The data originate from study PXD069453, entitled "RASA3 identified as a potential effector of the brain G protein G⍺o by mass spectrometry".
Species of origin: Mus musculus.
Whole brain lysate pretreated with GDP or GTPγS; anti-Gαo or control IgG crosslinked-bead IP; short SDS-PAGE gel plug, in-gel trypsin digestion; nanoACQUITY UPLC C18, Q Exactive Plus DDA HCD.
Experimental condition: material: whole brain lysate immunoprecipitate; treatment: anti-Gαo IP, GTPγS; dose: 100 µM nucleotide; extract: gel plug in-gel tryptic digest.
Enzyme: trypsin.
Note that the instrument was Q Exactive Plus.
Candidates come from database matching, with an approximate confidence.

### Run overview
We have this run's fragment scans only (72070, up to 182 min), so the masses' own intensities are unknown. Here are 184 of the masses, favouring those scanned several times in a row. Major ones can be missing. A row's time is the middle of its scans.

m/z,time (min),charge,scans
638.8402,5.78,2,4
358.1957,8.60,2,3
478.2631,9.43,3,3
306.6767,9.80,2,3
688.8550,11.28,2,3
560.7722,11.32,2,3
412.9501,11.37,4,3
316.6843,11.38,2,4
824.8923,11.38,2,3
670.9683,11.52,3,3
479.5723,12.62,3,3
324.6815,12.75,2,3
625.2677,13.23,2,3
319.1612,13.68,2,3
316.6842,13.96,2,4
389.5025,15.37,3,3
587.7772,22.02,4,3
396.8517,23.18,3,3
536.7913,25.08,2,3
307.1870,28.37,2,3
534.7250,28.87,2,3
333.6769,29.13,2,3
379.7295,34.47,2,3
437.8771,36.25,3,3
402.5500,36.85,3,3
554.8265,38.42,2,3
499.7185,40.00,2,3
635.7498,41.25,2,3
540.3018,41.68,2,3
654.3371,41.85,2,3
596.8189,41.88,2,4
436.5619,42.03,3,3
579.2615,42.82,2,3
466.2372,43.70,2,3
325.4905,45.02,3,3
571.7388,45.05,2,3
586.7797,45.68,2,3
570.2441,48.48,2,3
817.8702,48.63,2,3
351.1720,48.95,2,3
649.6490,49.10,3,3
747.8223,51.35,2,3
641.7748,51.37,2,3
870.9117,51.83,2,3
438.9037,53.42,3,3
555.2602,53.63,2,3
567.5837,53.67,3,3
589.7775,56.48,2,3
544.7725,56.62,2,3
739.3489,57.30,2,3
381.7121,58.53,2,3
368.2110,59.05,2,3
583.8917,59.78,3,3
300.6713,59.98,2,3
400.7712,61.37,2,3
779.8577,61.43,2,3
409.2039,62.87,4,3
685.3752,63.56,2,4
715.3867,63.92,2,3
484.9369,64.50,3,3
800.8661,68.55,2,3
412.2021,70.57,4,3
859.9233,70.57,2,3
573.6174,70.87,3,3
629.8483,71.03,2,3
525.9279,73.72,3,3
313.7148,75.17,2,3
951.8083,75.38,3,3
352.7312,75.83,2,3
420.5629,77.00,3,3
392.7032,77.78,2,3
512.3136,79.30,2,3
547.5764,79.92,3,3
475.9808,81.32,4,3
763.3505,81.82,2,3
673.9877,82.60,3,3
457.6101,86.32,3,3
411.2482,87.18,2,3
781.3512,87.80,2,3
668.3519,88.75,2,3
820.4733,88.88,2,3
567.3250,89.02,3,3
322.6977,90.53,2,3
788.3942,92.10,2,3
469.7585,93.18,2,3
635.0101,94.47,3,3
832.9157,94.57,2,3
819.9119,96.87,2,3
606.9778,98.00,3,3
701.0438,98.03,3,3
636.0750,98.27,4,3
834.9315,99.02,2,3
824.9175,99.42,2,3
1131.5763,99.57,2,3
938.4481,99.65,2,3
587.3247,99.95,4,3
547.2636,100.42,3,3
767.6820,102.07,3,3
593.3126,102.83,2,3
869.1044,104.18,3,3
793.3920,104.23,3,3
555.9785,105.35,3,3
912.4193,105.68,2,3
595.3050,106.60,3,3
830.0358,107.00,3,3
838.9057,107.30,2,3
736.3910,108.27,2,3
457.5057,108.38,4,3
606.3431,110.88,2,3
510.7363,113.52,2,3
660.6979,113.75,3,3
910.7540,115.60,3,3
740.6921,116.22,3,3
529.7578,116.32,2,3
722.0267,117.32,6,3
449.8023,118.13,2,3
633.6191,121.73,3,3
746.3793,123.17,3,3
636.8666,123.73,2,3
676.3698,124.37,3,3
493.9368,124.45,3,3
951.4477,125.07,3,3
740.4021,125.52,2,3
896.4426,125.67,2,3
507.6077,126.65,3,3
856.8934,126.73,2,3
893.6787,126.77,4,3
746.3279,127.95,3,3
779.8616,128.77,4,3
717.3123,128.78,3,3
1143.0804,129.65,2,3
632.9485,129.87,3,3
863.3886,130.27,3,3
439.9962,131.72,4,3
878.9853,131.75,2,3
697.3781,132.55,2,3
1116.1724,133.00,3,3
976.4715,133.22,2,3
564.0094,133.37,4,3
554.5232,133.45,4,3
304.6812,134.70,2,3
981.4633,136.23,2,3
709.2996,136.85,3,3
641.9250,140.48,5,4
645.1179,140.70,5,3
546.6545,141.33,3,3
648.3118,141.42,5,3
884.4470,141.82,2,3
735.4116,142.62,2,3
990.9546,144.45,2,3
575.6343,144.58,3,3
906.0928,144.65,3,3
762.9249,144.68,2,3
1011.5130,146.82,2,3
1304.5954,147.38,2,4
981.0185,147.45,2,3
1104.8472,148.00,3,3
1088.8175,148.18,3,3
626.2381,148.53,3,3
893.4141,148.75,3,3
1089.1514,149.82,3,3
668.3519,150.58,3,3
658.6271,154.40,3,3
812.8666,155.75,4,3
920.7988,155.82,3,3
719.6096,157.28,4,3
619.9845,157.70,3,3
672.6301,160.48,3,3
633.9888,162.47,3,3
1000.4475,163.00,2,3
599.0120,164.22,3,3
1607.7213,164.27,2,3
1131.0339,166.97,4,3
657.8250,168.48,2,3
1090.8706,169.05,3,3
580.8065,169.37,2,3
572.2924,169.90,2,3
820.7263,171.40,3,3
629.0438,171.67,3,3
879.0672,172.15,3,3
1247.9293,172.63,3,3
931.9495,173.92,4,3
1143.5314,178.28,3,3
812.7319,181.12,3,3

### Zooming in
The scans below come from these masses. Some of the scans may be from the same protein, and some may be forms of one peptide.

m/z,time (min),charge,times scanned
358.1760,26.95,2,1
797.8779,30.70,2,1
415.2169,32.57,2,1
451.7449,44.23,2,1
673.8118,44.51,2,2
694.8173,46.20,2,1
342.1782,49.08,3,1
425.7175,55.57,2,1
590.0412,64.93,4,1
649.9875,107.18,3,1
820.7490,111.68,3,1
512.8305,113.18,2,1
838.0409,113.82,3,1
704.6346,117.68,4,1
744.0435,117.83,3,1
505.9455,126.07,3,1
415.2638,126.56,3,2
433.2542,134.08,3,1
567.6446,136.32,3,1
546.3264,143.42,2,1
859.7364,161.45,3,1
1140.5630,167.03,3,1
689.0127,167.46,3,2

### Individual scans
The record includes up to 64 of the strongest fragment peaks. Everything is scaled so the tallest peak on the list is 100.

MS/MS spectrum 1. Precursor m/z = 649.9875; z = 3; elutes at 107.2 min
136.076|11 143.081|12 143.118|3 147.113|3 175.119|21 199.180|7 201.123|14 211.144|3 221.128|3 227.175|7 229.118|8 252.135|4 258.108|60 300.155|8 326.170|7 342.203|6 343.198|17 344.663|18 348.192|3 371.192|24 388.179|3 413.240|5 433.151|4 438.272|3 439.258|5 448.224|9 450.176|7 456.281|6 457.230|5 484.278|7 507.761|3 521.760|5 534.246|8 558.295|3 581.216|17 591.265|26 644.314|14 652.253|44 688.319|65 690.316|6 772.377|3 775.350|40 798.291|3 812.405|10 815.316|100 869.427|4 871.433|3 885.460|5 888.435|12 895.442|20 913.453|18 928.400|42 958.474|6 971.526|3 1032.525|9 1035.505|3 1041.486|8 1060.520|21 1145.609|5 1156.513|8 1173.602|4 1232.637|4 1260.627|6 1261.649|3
Fragment annotation: 175.119 = y(1) +R, 534.246 = y(5), 591.265 = y(6) +G, 688.319 = y(7) +P, 344.663 = y(7)++, 775.350 = y(8) +S, 388.179 = y(8)++, 888.435 = y(9) +L, 1035.505 = y(10) +F, 644.314 = b(6), 812.405 = b(8) +PA, 913.453 = b(9) +T, 457.230 = b(9)++, 1060.520 = b(10) +F, 1173.602 = b(11) +L, 1260.627 = b(12) +S, 895.442 = b(9)-H2O, 448.224 = b(9)-H2O++, 521.760 = b(10)-H2O++, 885.460 = a(9), 1032.525 = a(10), 1145.609 = a(11), 1232.637 = a(12), 201.123 = internal LS, 348.192 = internal FLS
Sequences that fit:
  RPEFGGPATFLSPGGAC[+57.0215]AR	confident
Source protein: Capping protein inhibiting regulator of actin like (Cracdl, E9Q3M9)

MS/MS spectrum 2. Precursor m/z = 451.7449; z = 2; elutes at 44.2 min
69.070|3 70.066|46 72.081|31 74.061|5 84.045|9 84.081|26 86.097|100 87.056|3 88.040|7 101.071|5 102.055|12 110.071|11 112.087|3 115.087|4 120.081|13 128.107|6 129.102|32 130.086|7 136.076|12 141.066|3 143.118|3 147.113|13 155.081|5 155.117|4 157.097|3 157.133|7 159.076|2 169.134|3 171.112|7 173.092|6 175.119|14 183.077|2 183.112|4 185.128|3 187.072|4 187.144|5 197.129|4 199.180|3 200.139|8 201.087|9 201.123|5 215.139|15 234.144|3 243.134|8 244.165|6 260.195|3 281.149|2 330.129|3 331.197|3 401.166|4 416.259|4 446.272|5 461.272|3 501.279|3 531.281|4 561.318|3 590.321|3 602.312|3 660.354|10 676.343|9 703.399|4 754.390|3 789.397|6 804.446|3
Fragment annotation: 147.113 = y(1) +K, 260.195 = y(2) +I, 660.354 = y(6), 789.397 = y(7) +E, 243.134 = b(2) +IE, 129.102 = y(1)-H2O, 130.086 = y(1)-NH3, 215.139 = a(2), 330.129 = internal EAE, 401.166 = internal AEEA, 84.045 = imm E-H2O, 84.081 = imm K-NH3, 86.097 = imm L/I, 102.055 = imm E
Sequences that fit:
  IEAEEAIK	tentative
Source protein: ELAV-like protein 4 (Elavl4, Q61701) (or a close relative), if the peptide is right

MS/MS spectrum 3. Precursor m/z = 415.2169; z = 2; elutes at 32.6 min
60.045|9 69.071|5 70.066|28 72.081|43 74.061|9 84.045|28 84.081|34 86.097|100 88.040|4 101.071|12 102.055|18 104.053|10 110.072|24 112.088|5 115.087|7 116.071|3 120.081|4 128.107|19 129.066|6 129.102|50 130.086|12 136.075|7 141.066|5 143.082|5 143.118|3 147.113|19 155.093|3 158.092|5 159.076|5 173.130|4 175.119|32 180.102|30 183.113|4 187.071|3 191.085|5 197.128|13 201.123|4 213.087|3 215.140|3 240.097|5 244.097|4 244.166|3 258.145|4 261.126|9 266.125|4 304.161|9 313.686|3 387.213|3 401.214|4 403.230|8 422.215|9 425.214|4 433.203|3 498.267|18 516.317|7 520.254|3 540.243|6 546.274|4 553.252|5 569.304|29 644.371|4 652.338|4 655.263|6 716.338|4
Fragment annotation: 175.119 = y(1) +R, 304.161 = y(2) +E, 401.214 = y(3) +P, 498.267 = y(4) +P, 569.304 = y(5) +A, 716.338 = y(6) +M[+15.9949], 261.126 = b(2) +IM[+15.9949], 158.092 = y(1)-NH3, 652.338 = y(6)-CH4SO, 197.128 = b(2)-CH4SO, 70.066 = imm P, 84.045 = imm E-H2O, 86.097 = imm L/I, 102.055 = imm E, 104.053 = imm M, 112.088 = imm R-NH3
Sequences that fit:
  IM[+15.9949]APPER	confident
Source protein: Capping protein inhibiting regulator of actin like (Cracdl, E9Q3M9)

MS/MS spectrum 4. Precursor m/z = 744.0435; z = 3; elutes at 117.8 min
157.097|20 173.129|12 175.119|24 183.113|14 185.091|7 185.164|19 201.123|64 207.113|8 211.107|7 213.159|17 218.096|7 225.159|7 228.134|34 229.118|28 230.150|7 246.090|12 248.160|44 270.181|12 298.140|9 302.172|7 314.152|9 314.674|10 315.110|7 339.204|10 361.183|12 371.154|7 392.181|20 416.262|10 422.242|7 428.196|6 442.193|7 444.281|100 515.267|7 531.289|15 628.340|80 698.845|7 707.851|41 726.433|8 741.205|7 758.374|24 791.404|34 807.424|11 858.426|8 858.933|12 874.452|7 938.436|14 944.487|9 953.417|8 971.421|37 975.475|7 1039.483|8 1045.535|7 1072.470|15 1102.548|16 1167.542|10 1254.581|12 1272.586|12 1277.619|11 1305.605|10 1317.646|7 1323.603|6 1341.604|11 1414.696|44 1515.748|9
Fragment annotation: 248.160 = y(2) +TK, 444.281 = y(4) +PV, 807.424 = y(7) +TFD, 944.487 = y(8) +H, 1045.535 = y(9) +T, 1102.548 = y(10) +G, 1317.646 = y(12) +SQ, 1414.696 = y(13) +P, 707.851 = y(13)++, 1515.748 = y(14) +T, 758.374 = y(14)++, 858.426 = y(16)++ +SL, 157.097 = b(2) +GV, 270.181 = b(3) +L, 515.267 = b(5) +NM, 230.150 = y(2)-H2O, 698.845 = y(13)-H2O++, 302.172 = internal SLT, 858.933 = y(16)++ 13C
Sequences that fit:
  GVLNMSLTPSQGTHTFDPVTK	confident
Source protein: AP-3 complex subunit mu-2 (Ap3m2, Q8R2R9)

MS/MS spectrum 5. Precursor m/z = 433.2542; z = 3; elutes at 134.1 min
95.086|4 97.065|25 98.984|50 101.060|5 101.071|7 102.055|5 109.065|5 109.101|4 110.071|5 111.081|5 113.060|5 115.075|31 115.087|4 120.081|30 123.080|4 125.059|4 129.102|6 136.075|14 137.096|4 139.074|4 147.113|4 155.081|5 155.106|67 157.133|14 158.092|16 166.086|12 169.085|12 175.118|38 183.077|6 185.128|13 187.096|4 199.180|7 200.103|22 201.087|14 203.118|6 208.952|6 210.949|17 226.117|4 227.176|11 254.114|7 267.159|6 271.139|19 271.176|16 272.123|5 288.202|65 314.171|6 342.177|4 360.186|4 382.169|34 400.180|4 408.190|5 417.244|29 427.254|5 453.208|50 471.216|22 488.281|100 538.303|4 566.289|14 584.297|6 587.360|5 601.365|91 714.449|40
Fragment annotation: 175.118 = y(1) +R, 288.202 = y(2) +L, 417.244 = y(3) +E, 488.281 = y(4) +A, 601.365 = y(5) +L, 714.449 = y(6) +L, 201.087 = b(2) +EA, 272.123 = b(3) +A, 400.180 = b(4) +Q, 471.216 = b(5) +A, 584.297 = b(6) +L, 158.092 = y(1)-NH3, 271.176 = y(2)-NH3, 183.077 = b(2)-H2O, 254.114 = b(3)-H2O, 382.169 = b(4)-H2O, 453.208 = b(5)-H2O, 566.289 = b(6)-H2O, 102.055 = a(1), 427.254 = precursor-H2O+++, 157.133 = internal AL-CO, 185.128 = internal AL, 199.180 = internal LL-CO, 200.103 = internal AQ, 227.176 = internal LL, 271.139 = internal AAQ, 314.171 = internal LAE, 342.177 = internal AAQA, 101.071 = imm Q
Sequences that fit:
  EAAQALLLAELR	confident
Source protein: WD repeat-containing protein 7 (Wdr7, Q920I9)

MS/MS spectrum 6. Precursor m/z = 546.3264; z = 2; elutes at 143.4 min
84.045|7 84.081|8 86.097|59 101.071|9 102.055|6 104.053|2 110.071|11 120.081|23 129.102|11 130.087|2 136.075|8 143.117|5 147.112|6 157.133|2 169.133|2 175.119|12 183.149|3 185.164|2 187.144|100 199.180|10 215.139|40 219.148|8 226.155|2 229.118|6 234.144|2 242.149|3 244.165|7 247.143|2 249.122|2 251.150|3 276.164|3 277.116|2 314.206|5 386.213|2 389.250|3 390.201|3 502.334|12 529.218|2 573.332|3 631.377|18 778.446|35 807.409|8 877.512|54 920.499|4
Fragment annotation: 175.119 = y(1) +R, 276.164 = y(2) +T, 389.250 = y(3) +L, 502.334 = y(4) +L, 631.377 = y(5) +E, 778.446 = y(6) +F, 877.512 = y(7) +V, 215.139 = b(2) +TI, 314.206 = b(3) +V, 187.144 = a(2), 219.148 = internal VF-CO, 247.143 = internal VF, 249.122 = internal FE-CO, 277.116 = internal FE, 390.201 = internal FEL, 84.045 = imm E-H2O, 86.097 = imm L/I, 102.055 = imm E, 120.081 = imm F
Sequences that fit:
  TIVFELLTR	confident
Source protein: Dual specificity calcium/calmodulin-dependent 3',5'-cyclic nucleotide phosphodiesterase 1B (Pde1b, Q01065)

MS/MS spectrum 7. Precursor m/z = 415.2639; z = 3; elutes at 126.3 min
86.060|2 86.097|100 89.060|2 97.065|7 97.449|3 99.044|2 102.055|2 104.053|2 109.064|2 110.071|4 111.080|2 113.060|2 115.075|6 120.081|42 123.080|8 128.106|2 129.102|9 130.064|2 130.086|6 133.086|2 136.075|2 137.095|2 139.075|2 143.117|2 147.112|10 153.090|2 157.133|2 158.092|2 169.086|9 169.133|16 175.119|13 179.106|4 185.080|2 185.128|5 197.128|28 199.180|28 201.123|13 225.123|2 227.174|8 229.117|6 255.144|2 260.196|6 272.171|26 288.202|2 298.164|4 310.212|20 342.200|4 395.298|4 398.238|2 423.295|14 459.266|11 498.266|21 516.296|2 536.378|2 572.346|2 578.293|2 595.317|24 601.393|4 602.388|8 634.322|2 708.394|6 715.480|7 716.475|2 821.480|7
Fragment annotation: 175.119 = y(1) +R, 272.171 = y(2) +P, 498.266 = y(4) +PE, 595.317 = y(5) +P, 298.164 = y(5)++, 708.394 = y(6) +L, 821.480 = y(7) +I, 227.174 = b(2) +LI, 423.295 = b(4) +PV, 536.378 = b(5) +I, 158.092 = y(1)-NH3, 255.144 = y(2)-NH3, 578.293 = y(5)-NH3, 199.180 = a(2), 395.298 = a(4), 169.133 = internal PV-CO, 197.128 = internal PV, 310.212 = internal IPV, 86.097 = imm L/I, 102.055 = imm E
Sequences that fit:
  LIPVILPPEPR	confident
Source protein: Capping protein inhibiting regulator of actin like (Cracdl, E9Q3M9)

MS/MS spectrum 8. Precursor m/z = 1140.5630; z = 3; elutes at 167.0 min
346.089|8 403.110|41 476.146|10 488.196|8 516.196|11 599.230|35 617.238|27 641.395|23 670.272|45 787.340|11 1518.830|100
Fragment annotation: 641.395 = y(6), 1518.830 = y(15), 346.089 = b(3) +C[+39.9949]AM, 403.110 = b(4) +G, 516.196 = b(5) +I, 617.238 = b(6) +T, 787.340 = b(8) +AV, 599.230 = b(6)-H2O, 670.272 = b(7)-H2O, 488.196 = a(5), 476.146 = internal AC[+57.0215]DE
Sequences that fit:
  C[+39.9949]AMGITAVEILNAC[+57.0215]DEAVPAAVDSLSHPAVNLK	tentative
Source protein: WD repeat-containing protein 7 (Wdr7, Q920I9), if the peptide is right

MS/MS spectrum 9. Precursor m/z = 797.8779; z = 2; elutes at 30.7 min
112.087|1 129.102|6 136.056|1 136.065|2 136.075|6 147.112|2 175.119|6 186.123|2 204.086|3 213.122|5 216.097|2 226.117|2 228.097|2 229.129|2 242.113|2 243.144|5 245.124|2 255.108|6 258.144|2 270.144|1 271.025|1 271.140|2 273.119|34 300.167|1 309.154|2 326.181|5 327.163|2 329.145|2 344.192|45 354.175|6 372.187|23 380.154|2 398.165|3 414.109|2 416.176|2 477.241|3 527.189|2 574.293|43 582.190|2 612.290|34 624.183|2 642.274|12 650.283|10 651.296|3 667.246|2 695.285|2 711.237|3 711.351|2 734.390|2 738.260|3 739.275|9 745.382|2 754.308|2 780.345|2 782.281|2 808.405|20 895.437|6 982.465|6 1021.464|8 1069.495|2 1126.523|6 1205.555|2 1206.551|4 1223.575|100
Fragment annotation: 175.119 = y(1) +R, 477.241 = y(5), 574.293 = y(6) +P, 711.351 = y(7) +H, 808.405 = y(8) +P, 895.437 = y(9) +S, 982.465 = y(10) +S, 1069.495 = y(11) +S, 1126.523 = y(12) +G, 1223.575 = y(13) +P, 612.290 = y(13)++, 216.097 = b(3) +TGG, 273.119 = b(4) +G, 372.187 = b(5) +V, 1021.464 = b(12), 245.124 = y(2)-NH3, 1205.555 = y(13)-H2O, 1206.551 = y(13)-NH3, 255.108 = b(4)-H2O, 354.175 = b(5)-H2O, 344.192 = a(5), 242.113 = internal PGS, 271.140 = internal GGGV, 329.145 = internal PGSS, 416.176 = internal PGSSS, 112.087 = imm R-NH3
Sequences that fit:
  TGGGVPGSSSPHPGTGSR	fairly confident
Source protein: Arf-GAP with GTPase, ANK repeat and PH domain-containing protein 2 (Agap2, Q3UHD9)

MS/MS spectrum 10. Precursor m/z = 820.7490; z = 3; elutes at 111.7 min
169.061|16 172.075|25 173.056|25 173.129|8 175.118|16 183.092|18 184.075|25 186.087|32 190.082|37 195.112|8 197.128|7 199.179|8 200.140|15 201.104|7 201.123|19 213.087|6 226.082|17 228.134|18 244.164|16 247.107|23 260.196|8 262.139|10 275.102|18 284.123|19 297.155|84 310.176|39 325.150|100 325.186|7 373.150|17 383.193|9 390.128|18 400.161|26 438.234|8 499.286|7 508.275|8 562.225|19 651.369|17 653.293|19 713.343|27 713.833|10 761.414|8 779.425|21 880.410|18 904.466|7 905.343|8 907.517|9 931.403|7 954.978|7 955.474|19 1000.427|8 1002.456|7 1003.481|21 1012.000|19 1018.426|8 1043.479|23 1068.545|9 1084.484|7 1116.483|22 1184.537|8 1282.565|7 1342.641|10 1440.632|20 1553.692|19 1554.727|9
Fragment annotation: 310.176 = y(2) +YK, 651.369 = y(5) +IEV, 779.425 = y(6) +Q, 907.517 = y(7) +K, 904.466 = y(14)++, 954.978 = y(15)++ +T, 1012.000 = y(16)++ +N, 1068.545 = y(17)++ +L, 169.061 = b(2) +AN[-17.0265], 226.082 = b(3) +G, 325.150 = b(4) +V, 438.234 = b(5) +L, 1440.632 = b(13), 1553.692 = b(14) +I, 761.414 = y(6)-H2O, 1003.481 = y(16)-NH3++, 297.155 = a(4), 499.286 = internal EIKQ
Sequences that fit:
  AN[-17.0265]GVLNTEDREEEIKQIEVYK	tentative
Source protein: ERC protein 2 (Erc2, Q6PH08), if the peptide is right

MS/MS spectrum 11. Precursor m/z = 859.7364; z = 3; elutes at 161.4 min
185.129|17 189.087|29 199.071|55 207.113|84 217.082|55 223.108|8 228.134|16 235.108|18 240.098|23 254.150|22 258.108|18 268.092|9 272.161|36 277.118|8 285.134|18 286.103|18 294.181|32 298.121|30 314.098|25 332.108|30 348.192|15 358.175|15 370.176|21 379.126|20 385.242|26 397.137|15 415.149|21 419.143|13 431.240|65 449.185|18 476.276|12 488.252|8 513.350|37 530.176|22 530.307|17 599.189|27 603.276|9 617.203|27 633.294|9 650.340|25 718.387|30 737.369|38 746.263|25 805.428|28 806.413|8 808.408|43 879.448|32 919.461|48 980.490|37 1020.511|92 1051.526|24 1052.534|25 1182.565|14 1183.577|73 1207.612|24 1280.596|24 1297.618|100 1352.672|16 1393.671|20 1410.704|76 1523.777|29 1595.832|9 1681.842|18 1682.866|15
Fragment annotation: 294.181 = y(2) +FK, 431.240 = y(3) +H, 530.307 = y(4) +V, 718.387 = y(6) +ST, 805.428 = y(7) +S, 919.461 = y(8) +N, 1020.511 = y(9) +T, 1183.577 = y(10) +Y, 1297.618 = y(11) +N, 1410.704 = y(12) +I, 1523.777 = y(13) +I, 1681.842 = y(15) +SA, 217.082 = b(2) +ES, 1280.596 = y(11)-NH3, 199.071 = b(2)-H2O, 286.103 = b(3)-H2O, 415.149 = b(4)-H2O, 530.176 = b(5)-H2O, 617.203 = b(6)-H2O, 189.087 = a(2), 185.129 = internal AI, 207.113 = internal SF-CO, 228.134 = internal IN, 235.108 = internal SF, 254.150 = internal LSA-H2O, 272.161 = internal LSA, 285.134 = internal HF, 314.098 = internal SED-H2O, 332.108 = internal SED, 348.192 = internal SFL, 385.242 = internal LSAI, 419.143 = internal SSED
Sequences that fit:
  ESSEDSFLSAIINYTNSSTVHFK selected as M+1	tentative
Source protein: Afadin (Afdn, Q9QZQ1), if the peptide is right

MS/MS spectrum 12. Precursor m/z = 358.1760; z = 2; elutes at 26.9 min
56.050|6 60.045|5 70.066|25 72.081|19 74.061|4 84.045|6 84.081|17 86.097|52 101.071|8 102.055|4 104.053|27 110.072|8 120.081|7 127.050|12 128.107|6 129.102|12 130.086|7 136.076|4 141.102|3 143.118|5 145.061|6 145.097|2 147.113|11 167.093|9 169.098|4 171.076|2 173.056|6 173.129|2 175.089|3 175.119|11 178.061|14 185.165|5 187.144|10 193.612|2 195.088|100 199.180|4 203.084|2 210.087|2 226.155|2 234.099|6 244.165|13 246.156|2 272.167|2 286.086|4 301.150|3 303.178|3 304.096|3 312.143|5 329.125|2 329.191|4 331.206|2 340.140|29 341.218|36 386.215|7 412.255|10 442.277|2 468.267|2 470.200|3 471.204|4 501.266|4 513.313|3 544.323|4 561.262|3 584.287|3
Fragment annotation: 147.113 = y(1) +K, 244.165 = y(2) +P, 341.218 = y(3) +P, 412.255 = y(4) +A, 173.056 = b(2) +GD, 304.096 = b(3) +M, 129.102 = y(1)-H2O, 130.086 = y(1)-NH3, 226.155 = y(2)-H2O, 286.086 = b(3)-H2O, 145.061 = a(2), 70.066 = imm P, 84.081 = imm K-NH3, 104.053 = imm M
Sequences that fit:
  GDMAPPK	confident
Source protein: Capping protein inhibiting regulator of actin like (Cracdl, E9Q3M9)

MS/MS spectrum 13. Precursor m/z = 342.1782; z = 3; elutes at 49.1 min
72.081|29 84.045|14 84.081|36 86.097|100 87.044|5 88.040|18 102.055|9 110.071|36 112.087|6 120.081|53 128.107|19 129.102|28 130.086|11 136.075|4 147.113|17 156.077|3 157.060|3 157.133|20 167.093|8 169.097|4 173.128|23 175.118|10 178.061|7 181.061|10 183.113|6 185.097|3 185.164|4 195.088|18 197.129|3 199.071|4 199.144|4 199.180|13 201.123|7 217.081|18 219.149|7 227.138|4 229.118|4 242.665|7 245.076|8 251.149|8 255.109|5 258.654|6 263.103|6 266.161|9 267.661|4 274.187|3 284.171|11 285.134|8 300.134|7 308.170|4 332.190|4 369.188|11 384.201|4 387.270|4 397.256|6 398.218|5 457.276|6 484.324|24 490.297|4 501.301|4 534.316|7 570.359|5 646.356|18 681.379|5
Fragment annotation: 147.113 = y(1) +K, 284.171 = y(2) +H, 397.256 = y(3) +I, 534.316 = y(4) +H, 267.661 = y(4)++, 681.379 = y(5) +F, 245.076 = b(2) +DE, 129.102 = y(1)-H2O, 130.086 = y(1)-NH3, 266.161 = y(2)-H2O, 88.040 = a(1), 217.081 = a(2), 201.123 = internal EV-CO, 229.118 = internal EV, 251.149 = internal HI, 285.134 = internal FH, 384.201 = internal VFH, 398.218 = internal FHI, 72.081 = imm V, 84.045 = imm E-H2O, 84.081 = imm K-NH3, 86.097 = imm L/I, 102.055 = imm E, 110.071 = imm H, 120.081 = imm F
Sequences that fit:
  DEVFHIHK	confident
Source protein: Nck-associated protein 1 (Nckap1, P28660)

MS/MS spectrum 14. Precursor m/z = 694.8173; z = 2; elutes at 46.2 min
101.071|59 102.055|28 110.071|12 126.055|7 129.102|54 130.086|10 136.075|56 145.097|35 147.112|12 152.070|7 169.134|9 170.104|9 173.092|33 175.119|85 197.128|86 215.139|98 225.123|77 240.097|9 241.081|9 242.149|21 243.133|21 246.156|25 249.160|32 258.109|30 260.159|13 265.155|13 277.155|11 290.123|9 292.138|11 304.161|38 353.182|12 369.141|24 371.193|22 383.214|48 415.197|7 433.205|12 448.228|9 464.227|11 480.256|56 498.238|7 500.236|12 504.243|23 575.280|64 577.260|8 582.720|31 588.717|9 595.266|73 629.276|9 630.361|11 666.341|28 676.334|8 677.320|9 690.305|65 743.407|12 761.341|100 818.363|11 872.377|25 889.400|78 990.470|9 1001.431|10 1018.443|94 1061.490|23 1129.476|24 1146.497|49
Fragment annotation: 175.119 = y(1) +R, 304.161 = y(2) +E, 433.205 = y(3) +E, 504.243 = y(4) +A, 575.280 = y(5) +A, 690.305 = y(6) +D, 761.341 = y(7) +A, 889.400 = y(8) +Q, 1018.443 = y(9) +E, 1146.497 = y(10) +Q, 243.133 = b(2) +[+42.0106]-SL, 371.193 = b(3) +Q, 500.236 = b(4) +E, 415.197 = y(3)-H2O, 872.377 = y(8)-NH3, 1129.476 = y(10)-NH3, 225.123 = b(2)-H2O, 353.182 = b(3)-H2O, 102.055 = a(1), 215.139 = a(2), 240.097 = internal QE-H2O, 242.149 = internal LQ, 258.109 = internal QE, 101.071 = imm Q
Sequences that fit:
  [+42.0106]-SLQEQADAAEER	fairly confident
Source protein: Tropomyosin 1, alpha (Tpm1, E9Q455)

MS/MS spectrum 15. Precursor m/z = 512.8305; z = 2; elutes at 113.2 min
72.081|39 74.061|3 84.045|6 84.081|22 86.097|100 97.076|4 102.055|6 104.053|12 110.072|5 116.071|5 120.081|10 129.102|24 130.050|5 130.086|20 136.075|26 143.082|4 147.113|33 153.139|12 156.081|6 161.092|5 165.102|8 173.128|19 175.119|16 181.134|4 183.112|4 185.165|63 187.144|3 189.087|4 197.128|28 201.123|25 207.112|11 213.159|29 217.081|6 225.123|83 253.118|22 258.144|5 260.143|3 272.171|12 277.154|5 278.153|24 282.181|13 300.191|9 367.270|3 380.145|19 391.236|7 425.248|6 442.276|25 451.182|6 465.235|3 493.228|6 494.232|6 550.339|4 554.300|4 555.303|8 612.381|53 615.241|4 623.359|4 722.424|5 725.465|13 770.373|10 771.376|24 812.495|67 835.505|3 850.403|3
Fragment annotation: 175.119 = y(1) +R, 442.276 = y(4) +PVA, 612.381 = y(6) +GL, 725.465 = y(7) +I, 812.495 = y(8) +S, 213.159 = b(2) +VL, 300.191 = b(3) +S, 425.248 = y(4)-NH3, 282.181 = b(3)-H2O, 185.165 = a(2), 173.128 = internal LS-CO, 183.112 = internal LS-H2O, 197.128 = internal PV, 201.123 = internal LS, 258.144 = internal SIG, 72.081 = imm V, 86.097 = imm L/I
Sequences that fit:
  VLSIGLPVAR	confident
Source protein: Protein MON2 homolog (Mon2, Q80TL7)

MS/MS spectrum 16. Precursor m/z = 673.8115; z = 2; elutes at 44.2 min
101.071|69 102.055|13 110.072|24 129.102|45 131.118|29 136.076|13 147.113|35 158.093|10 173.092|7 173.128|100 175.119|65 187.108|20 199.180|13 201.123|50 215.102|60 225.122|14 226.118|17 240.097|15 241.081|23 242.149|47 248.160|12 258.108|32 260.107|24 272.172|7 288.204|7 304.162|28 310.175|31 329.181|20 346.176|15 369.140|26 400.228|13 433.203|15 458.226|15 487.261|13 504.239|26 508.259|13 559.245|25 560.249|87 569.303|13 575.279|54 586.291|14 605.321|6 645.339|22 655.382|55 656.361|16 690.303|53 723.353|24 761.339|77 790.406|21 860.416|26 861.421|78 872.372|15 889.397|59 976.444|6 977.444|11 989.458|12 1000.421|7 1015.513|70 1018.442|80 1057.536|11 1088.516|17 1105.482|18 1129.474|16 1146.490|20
Relative to scan 14, this peptide measures about 42.01 Da lighter. The peaks in common include that scan's y(3), y(4), y(5), y(6), y(7), y(8), y(9) and y(10). Moved by the same mass: that scan's b(2) to 201.123, b(3) to 329.181, b(4) to 458.226.
Fragment annotation: 175.119 = y(1) +R, 304.162 = y(2) +E, 433.203 = y(3) +E, 504.239 = y(4) +A, 575.279 = y(5) +A, 690.303 = y(6) +D, 761.339 = y(7) +A, 889.397 = y(8) +Q, 1018.442 = y(9) +E, 1146.490 = y(10) +Q, 201.123 = b(2) +SL, 329.181 = b(3) +Q, 458.226 = b(4) +E, 158.093 = y(1)-NH3, 872.372 = y(8)-NH3, 1000.421 = y(9)-H2O, 1129.474 = y(10)-NH3, 173.128 = a(2), 258.108 = internal ADA, 101.071 = imm Q, 102.055 = imm E
Sequences that fit:
  SLQEQADAAEER	confident
Source protein: Tropomyosin 1, alpha (Tpm1, E9Q455)

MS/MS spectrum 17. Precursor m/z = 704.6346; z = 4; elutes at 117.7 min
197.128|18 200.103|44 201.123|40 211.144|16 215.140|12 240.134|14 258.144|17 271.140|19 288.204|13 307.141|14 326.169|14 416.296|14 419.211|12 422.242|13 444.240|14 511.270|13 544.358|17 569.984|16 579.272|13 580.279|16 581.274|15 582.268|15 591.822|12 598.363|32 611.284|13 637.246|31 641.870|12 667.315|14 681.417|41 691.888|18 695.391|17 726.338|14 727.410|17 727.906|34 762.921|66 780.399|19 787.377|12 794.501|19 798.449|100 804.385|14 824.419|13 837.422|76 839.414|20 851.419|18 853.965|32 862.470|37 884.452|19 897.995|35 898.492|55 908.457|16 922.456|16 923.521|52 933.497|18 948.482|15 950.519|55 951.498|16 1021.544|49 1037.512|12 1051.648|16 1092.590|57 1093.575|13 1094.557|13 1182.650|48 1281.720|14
Fragment annotation: 416.296 = y(3) +LKR, 544.358 = y(4) +Q, 681.417 = y(5) +H, 794.501 = y(6) +L, 1051.648 = y(8) +KE, 1281.720 = y(10) +TE, 691.888 = y(11)++ +T, 727.410 = y(12)++ +A, 762.921 = y(13)++ +A, 798.449 = y(14)++ +A, 862.470 = y(15)++ +Q, 897.995 = y(16)++ +A, 933.497 = y(17)++ +A, 258.144 = b(3) +GIS, 837.422 = b(8), 419.211 = b(8)++, 950.519 = b(9) +L, 1021.544 = b(10) +A, 511.270 = b(10)++, 1092.590 = b(11) +A, 853.965 = y(15)-NH3++, 240.134 = b(3)-H2O, 200.103 = internal AQ, 201.123 = internal IS, 271.140 = internal AAQ, 898.492 = y(16)++ 13C
Sequences that fit:
  GISLSHQNLAAQAAATTEKELHQLKR	confident
Source protein: a variant or close relative of Capping protein inhibiting regulator of actin like (Cracdl, E9Q3M9)

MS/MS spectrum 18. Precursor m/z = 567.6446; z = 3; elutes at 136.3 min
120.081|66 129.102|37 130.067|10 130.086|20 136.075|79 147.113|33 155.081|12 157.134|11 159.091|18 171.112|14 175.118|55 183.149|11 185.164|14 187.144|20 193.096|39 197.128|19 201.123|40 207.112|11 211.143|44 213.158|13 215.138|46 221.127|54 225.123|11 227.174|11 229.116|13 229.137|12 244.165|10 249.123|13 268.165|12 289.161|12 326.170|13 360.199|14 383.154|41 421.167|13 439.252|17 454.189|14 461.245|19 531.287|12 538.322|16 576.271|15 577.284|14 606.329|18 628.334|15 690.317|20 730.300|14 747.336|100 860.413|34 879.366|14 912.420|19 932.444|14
Fragment annotation: 175.118 = y(1) +R, 289.161 = y(2) +N, 360.199 = y(3) +A, 461.245 = y(4) +T, 576.271 = y(5) +D, 690.317 = y(6) +N, 747.336 = y(7) +G, 860.413 = y(8) +I, 225.123 = b(2)-H2O, 326.170 = b(3)-H2O, 439.252 = b(4)-H2O, 538.322 = b(5)-H2O, 215.138 = a(2)
Sequences that fit:
  ELTLVLTAIGNDTANR	confident
Source protein: Arf-GAP with GTPase, ANK repeat and PH domain-containing protein 2 (Agap2, Q3UHD9)

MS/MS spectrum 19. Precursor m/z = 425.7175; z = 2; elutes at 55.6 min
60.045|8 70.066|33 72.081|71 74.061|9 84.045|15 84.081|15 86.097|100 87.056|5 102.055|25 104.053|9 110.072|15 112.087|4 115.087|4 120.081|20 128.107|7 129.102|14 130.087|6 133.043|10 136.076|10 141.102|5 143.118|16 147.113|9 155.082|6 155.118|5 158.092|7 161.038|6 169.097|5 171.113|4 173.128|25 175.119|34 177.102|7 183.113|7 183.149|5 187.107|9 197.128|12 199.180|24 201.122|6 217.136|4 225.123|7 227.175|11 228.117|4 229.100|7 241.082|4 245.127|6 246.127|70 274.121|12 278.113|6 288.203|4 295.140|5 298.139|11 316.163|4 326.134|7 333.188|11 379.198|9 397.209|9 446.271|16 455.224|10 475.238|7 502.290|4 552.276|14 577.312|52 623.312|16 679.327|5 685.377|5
Fragment annotation: 175.119 = y(1) +R, 333.188 = y(3) +AS, 446.271 = y(4) +L, 577.312 = y(5) +M, 274.121 = b(2) +C[+57.0215]I, 158.092 = y(1)-NH3, 245.127 = y(2)-NH3, 316.163 = y(3)-NH3, 133.043 = a(1), 246.127 = a(2), 60.045 = imm S, 86.097 = imm L/I, 104.053 = imm M, 112.087 = imm R-NH3
Sequences that fit:
  C[+57.0215]IMLASR	confident
Source protein: WD repeat-containing protein 7 (Wdr7, Q920I9) (or a close relative)

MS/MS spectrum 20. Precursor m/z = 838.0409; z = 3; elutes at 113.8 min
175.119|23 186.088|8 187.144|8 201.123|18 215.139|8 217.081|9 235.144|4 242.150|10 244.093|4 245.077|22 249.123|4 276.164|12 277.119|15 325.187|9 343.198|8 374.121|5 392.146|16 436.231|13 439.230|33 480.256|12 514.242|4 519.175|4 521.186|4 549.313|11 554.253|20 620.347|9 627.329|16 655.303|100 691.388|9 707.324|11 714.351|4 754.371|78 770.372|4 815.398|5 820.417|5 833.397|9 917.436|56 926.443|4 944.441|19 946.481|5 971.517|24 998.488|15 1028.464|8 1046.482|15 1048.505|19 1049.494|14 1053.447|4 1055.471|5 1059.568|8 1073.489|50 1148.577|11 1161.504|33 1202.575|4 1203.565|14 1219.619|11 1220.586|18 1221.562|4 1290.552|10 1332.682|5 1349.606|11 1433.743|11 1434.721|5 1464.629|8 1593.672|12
Fragment annotation: nothing assigned
Sequences that fit: no confident match
Several fragments fit a peptide of similar m/z: LQTLATNLLASEASDK, 2+, precursor 837.95. Ions: 242.150 = b(2), 343.198 = b(3), 707.324 = y(7), 1148.577 = y(11), 1219.619 = y(12), 1433.743 = y(14)

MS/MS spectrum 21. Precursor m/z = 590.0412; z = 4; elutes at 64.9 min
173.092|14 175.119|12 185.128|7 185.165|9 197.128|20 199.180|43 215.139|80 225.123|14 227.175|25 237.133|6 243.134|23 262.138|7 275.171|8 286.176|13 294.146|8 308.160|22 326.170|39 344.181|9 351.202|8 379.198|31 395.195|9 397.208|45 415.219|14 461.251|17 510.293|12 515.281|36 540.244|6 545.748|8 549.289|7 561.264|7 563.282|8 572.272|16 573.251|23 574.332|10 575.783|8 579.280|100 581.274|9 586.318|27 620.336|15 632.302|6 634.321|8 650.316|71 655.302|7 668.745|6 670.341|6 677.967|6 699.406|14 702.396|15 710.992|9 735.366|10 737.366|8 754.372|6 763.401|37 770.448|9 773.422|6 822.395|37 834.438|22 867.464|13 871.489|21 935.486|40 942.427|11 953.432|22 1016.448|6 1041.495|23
Fragment annotation: 175.119 = y(1) +R, 549.289 = y(5), 620.336 = y(6) +A, 735.366 = y(7) +D, 822.395 = y(8) +S, 953.432 = y(9) +M, 545.748 = y(10)++ +H, 1016.448 = y(19)++, 677.967 = y(19)+++, 710.992 = y(20)+++ +V, 227.175 = b(2) +IL, 670.341 = b(19)+++, 199.180 = a(2)
Sequences that fit:
  ILVSSSRPQSPDHMSDASISSR	fairly confident
Source protein: Capping protein inhibiting regulator of actin like (Cracdl, E9Q3M9)

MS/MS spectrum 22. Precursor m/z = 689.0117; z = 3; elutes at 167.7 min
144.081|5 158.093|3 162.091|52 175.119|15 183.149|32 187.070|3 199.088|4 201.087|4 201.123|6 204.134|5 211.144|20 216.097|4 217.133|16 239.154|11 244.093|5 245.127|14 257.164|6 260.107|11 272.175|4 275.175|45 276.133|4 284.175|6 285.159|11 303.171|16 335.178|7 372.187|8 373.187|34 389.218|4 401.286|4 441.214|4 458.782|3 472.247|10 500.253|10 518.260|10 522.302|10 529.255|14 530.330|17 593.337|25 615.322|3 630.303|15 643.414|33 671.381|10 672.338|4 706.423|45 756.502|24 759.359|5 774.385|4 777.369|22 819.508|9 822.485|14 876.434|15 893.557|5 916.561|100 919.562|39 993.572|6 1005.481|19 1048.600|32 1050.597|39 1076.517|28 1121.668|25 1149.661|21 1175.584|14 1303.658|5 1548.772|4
Fragment annotation: 204.134 = y(2) +GK, 335.178 = y(3) +M, 529.255 = y(5) +GH, 630.303 = y(6) +T, 777.369 = y(7) +F, 876.434 = y(8) +V, 1005.481 = y(9) +E, 1076.517 = y(10) +A, 1175.584 = y(11) +V, 1303.658 = y(12) +Q, 774.385 = y(14)++ +PF, 303.171 = b(2) +[+42.0106]-FL, 518.260 = b(4) +SQ, 759.359 = y(7)-H2O, 285.159 = b(2)-H2O, 372.187 = b(3)-H2O, 500.253 = b(4)-H2O, 162.091 = a(1), 275.175 = a(2), 373.187 = internal QPF, 672.338 = internal PFQVAE
Sequences that fit:
  [+42.0106]-FLSQPFQVAEVFTGHMGK	fairly confident
Source protein: ATP synthase F(1) complex catalytic subunit beta, mitochondrial (Atp5f1b, P56480)

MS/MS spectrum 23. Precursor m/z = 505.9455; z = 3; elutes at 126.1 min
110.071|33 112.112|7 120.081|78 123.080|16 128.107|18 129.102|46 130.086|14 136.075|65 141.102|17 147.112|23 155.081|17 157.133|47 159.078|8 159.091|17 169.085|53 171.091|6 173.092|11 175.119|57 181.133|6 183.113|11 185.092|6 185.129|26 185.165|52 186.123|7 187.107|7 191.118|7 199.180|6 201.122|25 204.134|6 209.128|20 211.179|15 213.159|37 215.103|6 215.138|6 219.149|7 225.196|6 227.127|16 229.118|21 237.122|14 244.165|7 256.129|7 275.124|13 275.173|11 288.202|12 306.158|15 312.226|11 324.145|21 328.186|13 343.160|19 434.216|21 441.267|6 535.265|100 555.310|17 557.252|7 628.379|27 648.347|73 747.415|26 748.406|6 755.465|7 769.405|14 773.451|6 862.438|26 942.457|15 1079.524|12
Fragment annotation: 175.119 = y(1) +R, 306.158 = y(2) +M, 434.216 = y(3) +Q, 535.265 = y(4) +T, 648.347 = y(5) +L, 747.415 = y(6) +V, 862.438 = y(7) +D, 213.159 = b(2) +LV, 312.226 = b(3) +V, 441.267 = b(4) +E, 555.310 = b(5) +N, 769.405 = b(7) +VD, 185.165 = a(2), 328.186 = internal VVE, 343.160 = internal VEN
Sequences that fit:
  LVVENVDVLTQMR	confident
Source protein: Nck-associated protein 1 (Nckap1, P28660)

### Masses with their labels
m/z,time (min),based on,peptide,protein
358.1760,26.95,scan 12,GDMAPPK,Cracdl
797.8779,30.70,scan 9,TGGGVPGSSSPHPGTGSR,Agap2
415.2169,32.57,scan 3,IM[+15.9949]APPER,Cracdl
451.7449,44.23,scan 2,IEAEEAIK (only a guess),"Elavl4 (or a close relative), if the peptide is right"
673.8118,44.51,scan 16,SLQEQADAAEER,Tpm1
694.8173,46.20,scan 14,[+42.0106]-SLQEQADAAEER,Tpm1
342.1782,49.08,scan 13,DEVFHIHK,Nckap1
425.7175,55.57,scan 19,C[+57.0215]IMLASR,Wdr7 (or a close relative)
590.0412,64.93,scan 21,ILVSSSRPQSPDHMSDASISSR,Cracdl
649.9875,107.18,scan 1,RPEFGGPATFLSPGGAC[+57.0215]AR,Cracdl
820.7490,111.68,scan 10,AN[-17.0265]GVLNTEDREEEIKQIEVYK (uncertain),"Erc2, if the peptide is right"
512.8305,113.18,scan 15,VLSIGLPVAR,Mon2
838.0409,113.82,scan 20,no label,-
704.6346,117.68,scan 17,GISLSHQNLAAQAAATTEKELHQLKR,a variant or close relative of Cracdl
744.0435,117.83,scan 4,GVLNMSLTPSQGTHTFDPVTK,Ap3m2
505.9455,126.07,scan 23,LVVENVDVLTQMR,Nckap1
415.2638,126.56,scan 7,LIPVILPPEPR,Cracdl
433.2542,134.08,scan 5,EAAQALLLAELR,Wdr7
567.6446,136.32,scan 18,ELTLVLTAIGNDTANR,Agap2
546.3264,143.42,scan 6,TIVFELLTR,Pde1b
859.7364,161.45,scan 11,ESSEDSFLSAIINYTNSSTVHFK selected as M+1 (uncertain),"Afdn, if the peptide is right"
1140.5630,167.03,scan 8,C[+39.9949]AMGITAVEILNAC[+57.0215]DEAVPAAVDSLSHPAVNLK (only a guess),"Wdr7, if the peptide is right"
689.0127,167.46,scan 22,[+42.0106]-FLSQPFQVAEVFTGHMGK,Atp5f1b

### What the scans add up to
- Scans 1, 3, 7, 12, 17 and 21: 6 peptides of Capping protein inhibiting regulator of actin like (Cracdl, E9Q3M9) or of its close relatives.
- Scans 5 and 19: 2 peptides of WD repeat-containing protein 7 (Wdr7, Q920I9). These scans cover residues 552-558 and 1024-1035 of its 1489 residues. 1 of the peptides could also come from a close relative. Scan 8 may belong here too.
- Scans 9 and 18: 2 peptides of Arf-GAP with GTPase, ANK repeat and PH domain-containing protein 2 (Agap2, Q3UHD9). These scans cover residues 159-176 and 988-1003 of its 1186 residues.
- Scans 13 and 23: 2 peptides of Nck-associated protein 1 (Nckap1, P28660). These scans cover residues 298-305 and 869-881 of its 1128 residues.